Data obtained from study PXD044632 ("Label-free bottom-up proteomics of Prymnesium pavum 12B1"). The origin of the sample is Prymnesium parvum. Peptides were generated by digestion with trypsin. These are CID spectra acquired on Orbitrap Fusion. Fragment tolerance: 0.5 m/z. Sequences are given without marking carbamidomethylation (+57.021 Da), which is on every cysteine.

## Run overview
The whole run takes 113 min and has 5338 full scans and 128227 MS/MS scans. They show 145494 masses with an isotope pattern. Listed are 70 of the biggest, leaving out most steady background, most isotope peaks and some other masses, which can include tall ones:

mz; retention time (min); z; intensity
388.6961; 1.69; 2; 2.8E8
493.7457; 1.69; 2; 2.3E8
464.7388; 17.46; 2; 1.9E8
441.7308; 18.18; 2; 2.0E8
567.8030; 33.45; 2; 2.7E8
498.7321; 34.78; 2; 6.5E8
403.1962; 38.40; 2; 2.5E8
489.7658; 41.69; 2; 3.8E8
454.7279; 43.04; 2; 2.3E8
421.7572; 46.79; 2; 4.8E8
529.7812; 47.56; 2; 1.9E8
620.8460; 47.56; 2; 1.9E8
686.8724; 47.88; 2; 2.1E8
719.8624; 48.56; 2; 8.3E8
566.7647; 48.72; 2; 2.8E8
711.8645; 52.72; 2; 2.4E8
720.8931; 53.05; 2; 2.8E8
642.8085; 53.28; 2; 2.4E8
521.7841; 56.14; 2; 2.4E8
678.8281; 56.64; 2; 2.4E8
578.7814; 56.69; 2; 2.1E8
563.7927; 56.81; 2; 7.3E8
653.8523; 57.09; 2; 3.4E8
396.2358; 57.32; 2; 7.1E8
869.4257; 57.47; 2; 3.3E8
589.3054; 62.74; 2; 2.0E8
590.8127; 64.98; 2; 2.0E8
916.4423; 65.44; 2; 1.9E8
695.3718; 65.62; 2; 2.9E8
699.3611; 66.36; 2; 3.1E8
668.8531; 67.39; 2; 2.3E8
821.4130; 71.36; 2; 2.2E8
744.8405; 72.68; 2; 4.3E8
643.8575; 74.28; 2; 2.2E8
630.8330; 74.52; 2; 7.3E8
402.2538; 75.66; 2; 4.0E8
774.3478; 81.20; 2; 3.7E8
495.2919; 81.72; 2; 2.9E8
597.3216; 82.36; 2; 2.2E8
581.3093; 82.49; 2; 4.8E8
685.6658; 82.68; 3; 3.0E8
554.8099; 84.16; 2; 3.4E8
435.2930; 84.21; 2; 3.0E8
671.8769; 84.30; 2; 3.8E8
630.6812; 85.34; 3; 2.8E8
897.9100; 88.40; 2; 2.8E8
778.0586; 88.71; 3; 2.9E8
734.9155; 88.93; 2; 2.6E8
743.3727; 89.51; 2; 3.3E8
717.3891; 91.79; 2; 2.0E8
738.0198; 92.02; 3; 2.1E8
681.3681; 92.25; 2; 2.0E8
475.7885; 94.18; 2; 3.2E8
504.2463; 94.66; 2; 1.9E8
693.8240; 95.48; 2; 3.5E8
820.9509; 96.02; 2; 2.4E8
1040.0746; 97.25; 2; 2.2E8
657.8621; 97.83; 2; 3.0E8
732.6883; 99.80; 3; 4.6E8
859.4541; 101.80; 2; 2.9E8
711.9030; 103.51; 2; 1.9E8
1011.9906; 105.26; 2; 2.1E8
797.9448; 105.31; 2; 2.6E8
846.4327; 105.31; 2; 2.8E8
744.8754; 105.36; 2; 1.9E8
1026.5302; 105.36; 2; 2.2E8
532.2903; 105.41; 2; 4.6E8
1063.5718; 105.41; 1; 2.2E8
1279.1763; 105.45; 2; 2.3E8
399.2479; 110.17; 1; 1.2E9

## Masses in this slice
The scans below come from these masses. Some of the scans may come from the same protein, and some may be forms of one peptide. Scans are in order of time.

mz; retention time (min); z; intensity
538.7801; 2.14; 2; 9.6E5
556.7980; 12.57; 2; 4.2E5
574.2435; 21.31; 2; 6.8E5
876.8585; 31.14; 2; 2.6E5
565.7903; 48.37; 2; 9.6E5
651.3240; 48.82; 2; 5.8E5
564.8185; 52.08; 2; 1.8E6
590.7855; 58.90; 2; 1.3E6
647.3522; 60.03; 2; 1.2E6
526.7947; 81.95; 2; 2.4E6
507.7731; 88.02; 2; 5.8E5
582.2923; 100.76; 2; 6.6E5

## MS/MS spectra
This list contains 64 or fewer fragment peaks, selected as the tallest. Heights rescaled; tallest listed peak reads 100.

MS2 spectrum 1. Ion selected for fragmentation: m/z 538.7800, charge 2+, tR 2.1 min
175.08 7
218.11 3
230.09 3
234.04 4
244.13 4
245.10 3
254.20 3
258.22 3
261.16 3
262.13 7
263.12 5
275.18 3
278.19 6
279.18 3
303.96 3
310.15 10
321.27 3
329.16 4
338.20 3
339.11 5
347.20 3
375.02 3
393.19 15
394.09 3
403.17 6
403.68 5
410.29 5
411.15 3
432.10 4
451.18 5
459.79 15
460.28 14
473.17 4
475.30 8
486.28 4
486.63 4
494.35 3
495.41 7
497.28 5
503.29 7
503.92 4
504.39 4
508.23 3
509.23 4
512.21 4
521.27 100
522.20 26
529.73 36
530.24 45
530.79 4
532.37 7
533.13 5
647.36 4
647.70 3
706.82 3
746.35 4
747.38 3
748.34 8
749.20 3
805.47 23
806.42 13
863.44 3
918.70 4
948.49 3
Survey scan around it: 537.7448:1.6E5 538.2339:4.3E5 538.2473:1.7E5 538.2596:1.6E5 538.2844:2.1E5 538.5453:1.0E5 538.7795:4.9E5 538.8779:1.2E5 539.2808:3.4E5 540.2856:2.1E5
Annotation: y2 +KK 275.18, y4 +EQ 532.37, y5 +D 647.36, y6 +T 748.34, y7 +G 805.47, y8(2+) +I 459.79, b4 329.16, y2-NH3 258.22, b3-H2O 254.20, a3 244.13, p-H2O(2+) 530.24, y6 13C 749.20, y7 13C 806.42
Candidate peptides:
#1 ASIGTDEQKK, 99%
Source protein: Uncharacterized protein (AB1Y20_013851, A0AB34IGY9)

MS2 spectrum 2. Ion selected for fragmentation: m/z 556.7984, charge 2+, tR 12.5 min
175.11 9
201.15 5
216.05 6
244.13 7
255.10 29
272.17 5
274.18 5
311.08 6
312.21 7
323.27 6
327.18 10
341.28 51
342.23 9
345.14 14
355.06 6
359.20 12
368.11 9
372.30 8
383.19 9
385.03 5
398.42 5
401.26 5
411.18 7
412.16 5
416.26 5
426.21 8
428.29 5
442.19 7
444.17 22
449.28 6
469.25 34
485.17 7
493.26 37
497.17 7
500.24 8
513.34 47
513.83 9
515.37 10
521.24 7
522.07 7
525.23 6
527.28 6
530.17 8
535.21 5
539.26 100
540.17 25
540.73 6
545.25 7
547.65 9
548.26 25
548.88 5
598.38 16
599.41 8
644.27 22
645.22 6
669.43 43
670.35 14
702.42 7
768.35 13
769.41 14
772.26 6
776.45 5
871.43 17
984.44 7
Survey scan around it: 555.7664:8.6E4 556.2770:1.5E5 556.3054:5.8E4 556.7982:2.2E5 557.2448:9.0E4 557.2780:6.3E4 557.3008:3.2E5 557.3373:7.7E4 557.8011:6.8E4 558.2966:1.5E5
Annotation: y2 +PK 244.13, y3 +P 341.28, y4 +K 469.25, y5 +E 598.38, y6 +A 669.43, y7 +V 768.35, y8(2+) +E 449.28, y10(2+) +GA 513.34, b3 +SGA 216.05, b4 +E 345.14, b5 +V 444.17, b6 +A 515.37, b7 +E 644.27, b8 +K 772.26, y3-H2O 323.27, b4-H2O 327.18, b5-H2O 426.21, b6-H2O 497.17, a5 416.26, p-H2O(2+) 547.65, y5 13C 599.41, b7 13C 645.22, y6 13C 670.35
Candidate peptides:
#1 SGAEVAEKPPK, 99%
Source protein: NAD(P)(+)--arginine ADP-ribosyltransferase (AB1Y20_016448, A0AB34IFX3)

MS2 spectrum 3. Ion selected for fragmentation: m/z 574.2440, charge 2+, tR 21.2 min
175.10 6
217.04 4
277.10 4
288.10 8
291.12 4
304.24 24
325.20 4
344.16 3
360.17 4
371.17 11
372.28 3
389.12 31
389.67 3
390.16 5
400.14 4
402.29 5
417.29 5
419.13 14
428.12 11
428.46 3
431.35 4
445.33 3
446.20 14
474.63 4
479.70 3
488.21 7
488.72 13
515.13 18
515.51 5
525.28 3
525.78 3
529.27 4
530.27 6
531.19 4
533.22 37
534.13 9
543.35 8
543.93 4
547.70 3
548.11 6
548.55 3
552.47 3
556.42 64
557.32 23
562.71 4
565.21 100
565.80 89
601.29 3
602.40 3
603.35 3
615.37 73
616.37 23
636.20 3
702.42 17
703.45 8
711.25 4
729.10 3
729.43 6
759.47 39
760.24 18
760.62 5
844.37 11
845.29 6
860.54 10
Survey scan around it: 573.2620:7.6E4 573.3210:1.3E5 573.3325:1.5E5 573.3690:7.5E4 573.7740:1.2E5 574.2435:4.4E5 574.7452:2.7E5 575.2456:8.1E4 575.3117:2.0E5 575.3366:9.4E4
Annotation: y1 +R 175.10, y2 +E 304.24, y3 +D 419.13, y5 +PV 615.37, y6 +S 702.42, y7 +G 759.47, y8 +T 860.54, b3 +GDD 288.10, b4 +T 389.12, b5 +G 446.20, b6 +S 533.22, b8 +PV 729.43, b9 +D 844.37, y3-NH3 402.29, b4-H2O 371.17, b5-H2O 428.12, b6-H2O 515.13, b8-H2O 711.25, p-H2O(2+) 565.21, b4-H2O 13C 372.28, b6 13C 534.13, y5 13C 616.37, y6 13C 703.45, b9 13C 845.29
Candidate peptides:
#1 GDDTGSPVDER, 99%
Source protein: RRM domain-containing protein (AB1Y20_007473, A0AB34IVB2)

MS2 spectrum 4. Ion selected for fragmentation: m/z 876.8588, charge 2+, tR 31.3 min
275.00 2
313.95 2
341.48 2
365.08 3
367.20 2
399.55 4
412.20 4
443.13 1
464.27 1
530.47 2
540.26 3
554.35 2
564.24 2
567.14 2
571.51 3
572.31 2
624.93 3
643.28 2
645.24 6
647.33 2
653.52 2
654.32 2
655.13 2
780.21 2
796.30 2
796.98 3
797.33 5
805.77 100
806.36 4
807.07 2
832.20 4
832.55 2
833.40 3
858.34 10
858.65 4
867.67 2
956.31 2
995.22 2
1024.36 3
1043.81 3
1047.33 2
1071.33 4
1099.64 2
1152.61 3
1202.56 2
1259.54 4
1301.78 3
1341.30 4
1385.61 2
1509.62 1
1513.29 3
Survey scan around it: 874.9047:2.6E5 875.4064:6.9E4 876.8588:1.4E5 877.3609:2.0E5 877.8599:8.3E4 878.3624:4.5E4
Annotation: y4 412.20, y11 1071.33, y15 1513.29, y16(2+) +P 805.77, b6 567.14, b8 +DD 797.33, b14 1341.30, p-H2O(2+) 867.67
Candidate peptides:
#1 AAPPDDDDDGGEADAPPK, 99%
Source protein: NAD(P)(+)--arginine ADP-ribosyltransferase (AB1Y20_016448, A0AB34IFX3)

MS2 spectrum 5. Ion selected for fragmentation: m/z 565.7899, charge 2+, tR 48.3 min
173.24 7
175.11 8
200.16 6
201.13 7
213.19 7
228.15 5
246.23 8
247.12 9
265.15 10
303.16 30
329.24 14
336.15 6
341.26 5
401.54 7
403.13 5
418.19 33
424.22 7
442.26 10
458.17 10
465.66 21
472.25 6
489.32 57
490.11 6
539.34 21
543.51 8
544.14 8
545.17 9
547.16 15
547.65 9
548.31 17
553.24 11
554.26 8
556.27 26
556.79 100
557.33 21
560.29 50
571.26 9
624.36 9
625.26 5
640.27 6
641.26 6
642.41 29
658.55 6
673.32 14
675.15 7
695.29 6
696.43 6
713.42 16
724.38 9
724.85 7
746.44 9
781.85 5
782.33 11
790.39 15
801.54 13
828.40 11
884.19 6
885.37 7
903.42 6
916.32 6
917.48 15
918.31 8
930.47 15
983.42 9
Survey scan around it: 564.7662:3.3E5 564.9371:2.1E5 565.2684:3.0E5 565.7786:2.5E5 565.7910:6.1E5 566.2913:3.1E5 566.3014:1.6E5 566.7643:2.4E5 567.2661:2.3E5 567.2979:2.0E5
Annotation: y1 +R 175.11, y2 +Q 303.16, y3 +D 418.19, y4 +A 489.32, y5 +A 560.29, y6 +L 673.32, y7 +Q 801.54, y8 +E 930.47, y8(2+) 465.66, b2 +SI 201.13, b4 +EQ 458.17, b5 +L 571.26, b6 +A 642.41, b7 +A 713.42, b8 +D 828.40, y4-NH3 472.25, b5-H2O 553.24, b6-H2O 624.36, b7-H2O 695.29, a2 173.24, p-H2O(2+) 556.79
Candidate peptides:
#1 SIEQLAADQR, 99%
Source protein: OCRE domain-containing protein (AB1Y20_008098, A0AB34IVL9)

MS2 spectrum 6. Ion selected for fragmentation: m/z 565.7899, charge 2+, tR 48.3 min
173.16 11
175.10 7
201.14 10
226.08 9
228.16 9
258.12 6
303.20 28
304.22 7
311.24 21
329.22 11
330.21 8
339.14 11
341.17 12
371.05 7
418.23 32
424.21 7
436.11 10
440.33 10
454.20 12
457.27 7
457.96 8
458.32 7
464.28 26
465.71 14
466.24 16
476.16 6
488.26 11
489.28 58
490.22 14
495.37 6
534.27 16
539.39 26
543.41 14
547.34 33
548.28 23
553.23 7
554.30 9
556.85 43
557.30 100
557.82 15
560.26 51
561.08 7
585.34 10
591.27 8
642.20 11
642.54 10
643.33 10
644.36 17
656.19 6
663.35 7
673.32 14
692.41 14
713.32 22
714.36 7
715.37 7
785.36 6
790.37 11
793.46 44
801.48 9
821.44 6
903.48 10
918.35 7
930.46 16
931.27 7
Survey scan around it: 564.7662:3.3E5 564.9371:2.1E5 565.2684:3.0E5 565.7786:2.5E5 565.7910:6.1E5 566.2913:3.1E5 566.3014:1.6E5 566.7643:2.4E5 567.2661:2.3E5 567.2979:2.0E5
The same precursor as scan 5 and at about the same time. Recurring here: scan 5's y2, y3, y4, y5, y6, y7, y8 and y8(2+).
Annotation: y1 +R 175.10, y2 +Q 303.20, y3 +D 418.23, y4 +A 489.28, y5 +A 560.26, y6 +L 673.32, y7 +Q 801.48, y8 +E 930.46, y8(2+) 465.71, b2 +SI 201.14, b3 +E 330.21, b6 +QLA 642.20, b7 +A 713.32, b5-H2O 553.23, b5-NH3 554.30, a2 173.16, p-H2O(2+) 556.85, y4 13C 490.22, y5 13C 561.08, b7 13C 714.36, y8 13C 931.27
Candidate peptides:
#1 SIEQLAADQR, 99%
Source protein: OCRE domain-containing protein (AB1Y20_008098, A0AB34IVL9)

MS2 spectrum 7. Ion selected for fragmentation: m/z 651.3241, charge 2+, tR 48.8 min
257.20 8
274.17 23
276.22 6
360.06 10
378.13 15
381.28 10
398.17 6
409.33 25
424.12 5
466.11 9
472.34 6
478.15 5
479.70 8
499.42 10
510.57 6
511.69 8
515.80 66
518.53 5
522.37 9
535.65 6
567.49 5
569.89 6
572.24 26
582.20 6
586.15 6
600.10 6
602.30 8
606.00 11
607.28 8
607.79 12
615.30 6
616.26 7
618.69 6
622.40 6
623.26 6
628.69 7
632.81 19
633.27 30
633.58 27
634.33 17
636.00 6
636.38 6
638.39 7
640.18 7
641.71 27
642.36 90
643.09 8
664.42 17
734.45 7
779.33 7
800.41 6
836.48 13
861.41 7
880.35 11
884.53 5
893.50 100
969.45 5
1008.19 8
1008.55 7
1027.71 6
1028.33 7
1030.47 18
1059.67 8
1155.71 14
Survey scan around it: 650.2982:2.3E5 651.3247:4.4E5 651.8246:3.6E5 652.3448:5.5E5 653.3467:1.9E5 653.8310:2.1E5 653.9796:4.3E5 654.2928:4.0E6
Annotation: none
Candidate peptides: no peptide assigned

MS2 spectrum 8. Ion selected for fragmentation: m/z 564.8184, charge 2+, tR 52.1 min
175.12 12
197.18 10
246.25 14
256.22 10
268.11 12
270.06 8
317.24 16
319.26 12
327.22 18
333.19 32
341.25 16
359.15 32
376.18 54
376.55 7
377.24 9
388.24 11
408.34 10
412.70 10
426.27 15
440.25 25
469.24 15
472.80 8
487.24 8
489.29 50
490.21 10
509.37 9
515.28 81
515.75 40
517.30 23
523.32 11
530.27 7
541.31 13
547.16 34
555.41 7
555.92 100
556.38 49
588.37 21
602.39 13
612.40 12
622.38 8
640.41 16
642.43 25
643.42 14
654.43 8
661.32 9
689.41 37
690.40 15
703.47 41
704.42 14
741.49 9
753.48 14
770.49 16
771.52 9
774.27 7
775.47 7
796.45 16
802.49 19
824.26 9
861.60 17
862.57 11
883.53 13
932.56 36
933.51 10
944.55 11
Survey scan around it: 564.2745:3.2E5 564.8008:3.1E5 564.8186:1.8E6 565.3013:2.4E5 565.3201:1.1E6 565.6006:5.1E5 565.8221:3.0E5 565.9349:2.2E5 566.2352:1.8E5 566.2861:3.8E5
Annotation: y1 +R 175.12, y2 +A 246.25, y3 +A 317.24, y4 +A 388.24, y5 +E 517.30, y6 +A 588.37, y7 +T 689.41, y8 +L 802.49, y10 +AA 944.55, y10(2+) 472.80, b3 +LAA 256.22, b4 +A 327.22, b5 +L 440.25, b6 +T 541.31, b7 +A 612.40, b8 +E 741.49, b10 +AA 883.53, b6-H2O 523.32, p-H2O(2+) 555.92, y7 13C 690.40
Candidate peptides:
#1 LAAALTAEAAAR, 99%
Source protein: NAD(P)(+)--arginine ADP-ribosyltransferase (AB1Y20_016448, A0AB34IFX3)

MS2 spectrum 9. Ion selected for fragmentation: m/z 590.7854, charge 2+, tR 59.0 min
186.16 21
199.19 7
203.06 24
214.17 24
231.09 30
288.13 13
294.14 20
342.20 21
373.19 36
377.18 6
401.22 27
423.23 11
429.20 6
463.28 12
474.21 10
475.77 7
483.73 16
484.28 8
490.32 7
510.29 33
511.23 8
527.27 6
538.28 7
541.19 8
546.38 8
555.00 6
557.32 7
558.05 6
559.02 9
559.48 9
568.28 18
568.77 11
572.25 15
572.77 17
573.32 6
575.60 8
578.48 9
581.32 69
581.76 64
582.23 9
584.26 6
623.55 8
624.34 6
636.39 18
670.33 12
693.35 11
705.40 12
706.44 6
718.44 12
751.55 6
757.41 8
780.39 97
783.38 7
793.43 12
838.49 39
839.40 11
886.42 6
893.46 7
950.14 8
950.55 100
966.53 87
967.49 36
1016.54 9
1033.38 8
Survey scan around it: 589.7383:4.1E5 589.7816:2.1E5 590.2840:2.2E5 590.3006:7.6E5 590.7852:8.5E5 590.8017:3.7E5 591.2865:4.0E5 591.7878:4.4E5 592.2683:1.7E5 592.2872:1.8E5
Annotation: y5 463.28, y7 +TE 693.35, y8 +S 780.39, y9 +I 893.46, y10 +G 950.55, y10(2+) 475.77, y11(2+) +M 541.19, b2 +VM 231.09, b3 +G 288.13, b4 +I 401.22, b7 +STE 718.44, b8-H2O 757.41, b11-H2O 1016.54, a2 203.06, p-H2O(2+) 581.32
Candidate peptides:
#1 VMGISTEGMGAK, 99%
Source protein: Small EDRK-rich factor-like N-terminal domain-containing protein (AB1Y20_018123, A0AB34JQ11)

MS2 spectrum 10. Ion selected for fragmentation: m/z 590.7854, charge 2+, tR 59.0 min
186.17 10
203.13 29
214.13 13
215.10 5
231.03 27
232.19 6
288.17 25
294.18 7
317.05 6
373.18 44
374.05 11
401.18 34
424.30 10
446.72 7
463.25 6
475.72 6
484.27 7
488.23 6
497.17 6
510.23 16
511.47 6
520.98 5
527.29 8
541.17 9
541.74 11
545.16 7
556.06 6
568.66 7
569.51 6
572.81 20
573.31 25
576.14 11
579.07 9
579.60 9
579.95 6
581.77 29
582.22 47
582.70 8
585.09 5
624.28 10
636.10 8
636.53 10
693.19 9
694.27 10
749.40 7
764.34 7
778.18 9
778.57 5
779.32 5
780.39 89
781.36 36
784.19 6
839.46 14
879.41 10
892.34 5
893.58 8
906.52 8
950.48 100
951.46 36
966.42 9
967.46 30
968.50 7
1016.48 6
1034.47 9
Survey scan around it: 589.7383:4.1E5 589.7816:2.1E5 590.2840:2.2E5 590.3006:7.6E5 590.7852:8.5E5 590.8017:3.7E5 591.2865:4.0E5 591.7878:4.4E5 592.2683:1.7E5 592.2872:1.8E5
Same precursor as scan 9 and at about the same time. The peaks in common include that scan's b2, b3, b4, y5, y8, y9, y10 and y10(2+).
Annotation: y5 463.25, y8 +STE 780.39, y9 +I 893.58, y10 +G 950.48, y10(2+) 475.72, y11(2+) +M 541.74, b2 +VM 231.03, b3 +G 288.17, b4 +I 401.18, b5 +S 488.23, b9 906.52, b11 +GA 1034.47, b2-NH3 214.13, b11-H2O 1016.48, a2 203.13, a4 373.18, p-H2O(2+) 582.22, y8 13C 781.36, y10 13C 951.46
Candidate peptides:
#1 VMGISTEGMGAK, 99%
Source protein: Small EDRK-rich factor-like N-terminal domain-containing protein (AB1Y20_018123, A0AB34JQ11)

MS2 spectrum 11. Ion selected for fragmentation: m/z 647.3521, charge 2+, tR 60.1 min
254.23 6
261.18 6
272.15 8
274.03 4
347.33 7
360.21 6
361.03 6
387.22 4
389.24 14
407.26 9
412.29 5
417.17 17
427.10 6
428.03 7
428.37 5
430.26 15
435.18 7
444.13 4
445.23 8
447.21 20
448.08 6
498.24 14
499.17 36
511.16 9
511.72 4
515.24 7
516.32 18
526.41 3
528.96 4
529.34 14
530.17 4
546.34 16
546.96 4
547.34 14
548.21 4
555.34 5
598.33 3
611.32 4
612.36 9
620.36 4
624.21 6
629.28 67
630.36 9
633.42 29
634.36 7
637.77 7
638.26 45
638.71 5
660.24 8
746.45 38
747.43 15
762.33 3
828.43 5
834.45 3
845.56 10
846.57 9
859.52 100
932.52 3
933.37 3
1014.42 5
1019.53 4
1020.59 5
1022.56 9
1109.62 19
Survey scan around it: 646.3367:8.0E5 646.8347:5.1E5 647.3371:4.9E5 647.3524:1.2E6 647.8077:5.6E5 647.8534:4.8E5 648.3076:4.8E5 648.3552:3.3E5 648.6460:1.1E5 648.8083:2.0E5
Annotation: y3 +SLK 347.33, y7 762.33, y8 +P 859.52, y8(2+) 430.26, y9 +Y 1022.56, y10 +S 1109.62, y10(2+) 555.34, b3 +LAS 272.15, b4 +Y 435.18, b6 +PQ 660.24, y4-H2O 428.37, y5-NH3 516.32, y10-H2O(2+) 546.34, b3-H2O 254.23, b4-H2O 417.17, a4 407.26, p-H2O(2+) 638.26
Candidate peptides:
#1 LASYPQTSVSLK, 95%
Source protein: Protein-serine/threonine kinase (AB1Y20_005358, A0AB34J4E4)

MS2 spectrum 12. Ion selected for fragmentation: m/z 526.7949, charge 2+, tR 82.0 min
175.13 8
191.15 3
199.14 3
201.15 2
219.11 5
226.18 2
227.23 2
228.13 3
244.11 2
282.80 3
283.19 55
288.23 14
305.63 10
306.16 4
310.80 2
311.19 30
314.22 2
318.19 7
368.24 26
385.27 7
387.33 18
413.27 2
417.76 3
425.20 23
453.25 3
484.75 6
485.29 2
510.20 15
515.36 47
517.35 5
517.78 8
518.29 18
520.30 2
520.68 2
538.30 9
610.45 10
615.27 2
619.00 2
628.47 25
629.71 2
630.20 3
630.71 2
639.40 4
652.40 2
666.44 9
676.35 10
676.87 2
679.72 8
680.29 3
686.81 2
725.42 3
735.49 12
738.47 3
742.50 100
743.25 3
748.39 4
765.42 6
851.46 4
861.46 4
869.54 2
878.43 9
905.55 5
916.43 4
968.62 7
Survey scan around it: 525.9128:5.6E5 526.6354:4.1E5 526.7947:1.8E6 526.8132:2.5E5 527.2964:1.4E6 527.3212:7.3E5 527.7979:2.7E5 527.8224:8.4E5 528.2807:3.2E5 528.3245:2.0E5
Annotation: y1 +R 175.13, y2 +L 288.23, y3 +V 387.33, y4 +Q 515.36, y5 +I 628.47, y6 +N 742.50, y7 +Y 905.55, y7(2+) 453.25, b2 +FY 311.19, b3 +N 425.20, b4 +I 538.30, b5 +Q 666.44, b6 +V 765.42, b7 +L 878.43, y5-H2O 610.45, y6-NH3 725.42, b4-H2O 520.30, b6-NH3 748.39, b7-NH3 861.46, a2 283.19, p-H2O(2+) 517.78
Candidate peptides:
#1 FYNIQVLR, 99%
Source protein: NAD(P)(+)--arginine ADP-ribosyltransferase (AB1Y20_016448, A0AB34IFX3)

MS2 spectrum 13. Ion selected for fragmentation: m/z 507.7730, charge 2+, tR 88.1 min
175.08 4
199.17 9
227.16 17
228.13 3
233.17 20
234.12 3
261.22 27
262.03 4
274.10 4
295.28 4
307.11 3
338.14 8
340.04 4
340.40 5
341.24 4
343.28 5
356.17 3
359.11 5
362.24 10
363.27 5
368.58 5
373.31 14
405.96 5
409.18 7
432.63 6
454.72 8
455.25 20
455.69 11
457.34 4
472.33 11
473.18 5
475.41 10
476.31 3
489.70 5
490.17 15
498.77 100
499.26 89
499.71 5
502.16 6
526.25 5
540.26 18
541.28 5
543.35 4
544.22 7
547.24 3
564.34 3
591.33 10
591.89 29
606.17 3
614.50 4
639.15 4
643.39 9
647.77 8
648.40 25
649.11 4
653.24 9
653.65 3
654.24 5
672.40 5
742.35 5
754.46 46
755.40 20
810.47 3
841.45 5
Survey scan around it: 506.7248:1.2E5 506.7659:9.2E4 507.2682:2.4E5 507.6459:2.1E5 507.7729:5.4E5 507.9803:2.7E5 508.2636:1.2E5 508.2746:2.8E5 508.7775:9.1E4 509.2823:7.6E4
Annotation: y1 +R 175.08, y2 +Y 338.14, y3 +A 409.18, y4 +M 540.26, y5 +I 653.24, y6 +T 754.46, b2 +LF 261.22, b3 +T 362.24, b4 +I 475.41, b4-H2O 457.34, a2 233.17, p-H2O(2+) 498.77, b4 13C 476.31, y4 13C 541.28, y6 13C 755.40
Candidate peptides:
#1 LFTIMAYR, 99%
Source protein: 50S ribosomal protein L17 (AB1Y20_016756, A0AB34IC79)

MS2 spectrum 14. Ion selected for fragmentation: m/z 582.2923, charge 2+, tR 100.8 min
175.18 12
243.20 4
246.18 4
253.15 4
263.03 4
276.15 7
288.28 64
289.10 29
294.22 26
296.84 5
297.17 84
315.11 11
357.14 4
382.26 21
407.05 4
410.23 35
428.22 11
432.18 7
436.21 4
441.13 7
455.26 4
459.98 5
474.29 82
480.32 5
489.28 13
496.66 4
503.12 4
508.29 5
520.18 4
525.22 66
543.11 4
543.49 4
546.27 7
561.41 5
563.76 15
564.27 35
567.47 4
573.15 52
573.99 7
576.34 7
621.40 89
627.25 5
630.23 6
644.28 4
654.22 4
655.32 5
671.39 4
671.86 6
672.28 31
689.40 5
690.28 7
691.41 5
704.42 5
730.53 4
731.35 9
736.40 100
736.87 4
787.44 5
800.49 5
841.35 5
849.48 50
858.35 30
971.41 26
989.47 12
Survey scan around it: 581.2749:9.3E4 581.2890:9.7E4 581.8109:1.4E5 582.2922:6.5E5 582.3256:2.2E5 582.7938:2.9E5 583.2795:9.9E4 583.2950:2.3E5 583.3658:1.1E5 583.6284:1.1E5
Annotation: y1 +R 175.18, y2 +L 288.28, y3 +W 474.29, y4 +F 621.40, y5 +D 736.40, y6 +L 849.48, y7(2+) +Q 489.28, b3 +EGQ 315.11, b4 +L 428.22, b6 +DF 690.28, b8 +WL 989.47, b3-H2O 297.17, b4-H2O 410.23, b5-H2O 525.22, b6-H2O 672.28, b7-H2O 858.35, b8-H2O 971.41, p-H2O(2+) 573.15
Candidate peptides:
#1 EGQLDFWLR, 99%
Source protein: NAD(P)(+)--arginine ADP-ribosyltransferase (AB1Y20_016448, A0AB34IFX3)

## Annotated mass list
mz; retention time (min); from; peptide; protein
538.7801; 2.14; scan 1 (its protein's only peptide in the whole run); ASIGTDEQKK; Uncharacterized protein (A0AB34IGY9) (rests on one peptide)
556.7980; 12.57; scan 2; SGAEVAEKPPK; NAD(P)(+)--arginine ADP-ribosyltransferase (A0AB34IFX3)
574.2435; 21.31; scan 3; GDDTGSPVDER; RRM domain-containing protein (A0AB34IVB2)
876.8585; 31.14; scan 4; AAPPDDDDDGGEADAPPK; NAD(P)(+)--arginine ADP-ribosyltransferase (A0AB34IFX3)
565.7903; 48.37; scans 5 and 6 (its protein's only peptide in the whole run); SIEQLAADQR; OCRE domain-containing protein (A0AB34IVL9) (rests on one peptide)
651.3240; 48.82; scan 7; unknown; -
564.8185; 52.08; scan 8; LAAALTAEAAAR; NAD(P)(+)--arginine ADP-ribosyltransferase (A0AB34IFX3)
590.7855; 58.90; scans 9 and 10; VMGISTEGMGAK; Small EDRK-rich factor-like N-terminal domain-containing protein (A0AB34JQ11)
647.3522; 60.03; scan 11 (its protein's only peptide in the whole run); LASYPQTSVSLK; Protein-serine/threonine kinase (A0AB34J4E4) (rests on one peptide)
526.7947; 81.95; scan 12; FYNIQVLR; NAD(P)(+)--arginine ADP-ribosyltransferase (A0AB34IFX3)
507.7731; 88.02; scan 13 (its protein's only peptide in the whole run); LFTIMAYR; 50S ribosomal protein L17 (A0AB34IC79) (rests on one peptide)
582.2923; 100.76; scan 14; EGQLDFWLR; NAD(P)(+)--arginine ADP-ribosyltransferase (A0AB34IFX3)

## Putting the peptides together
- Scans 2, 4, 8, 12 and 14: 5 peptides of NAD(P)(+)--arginine ADP-ribosyltransferase (AB1Y20_016448, A0AB34IFX3). These scans cover residues 7-17, 20-37, 284-295, 343-350 and 495-503 of its 727 residues.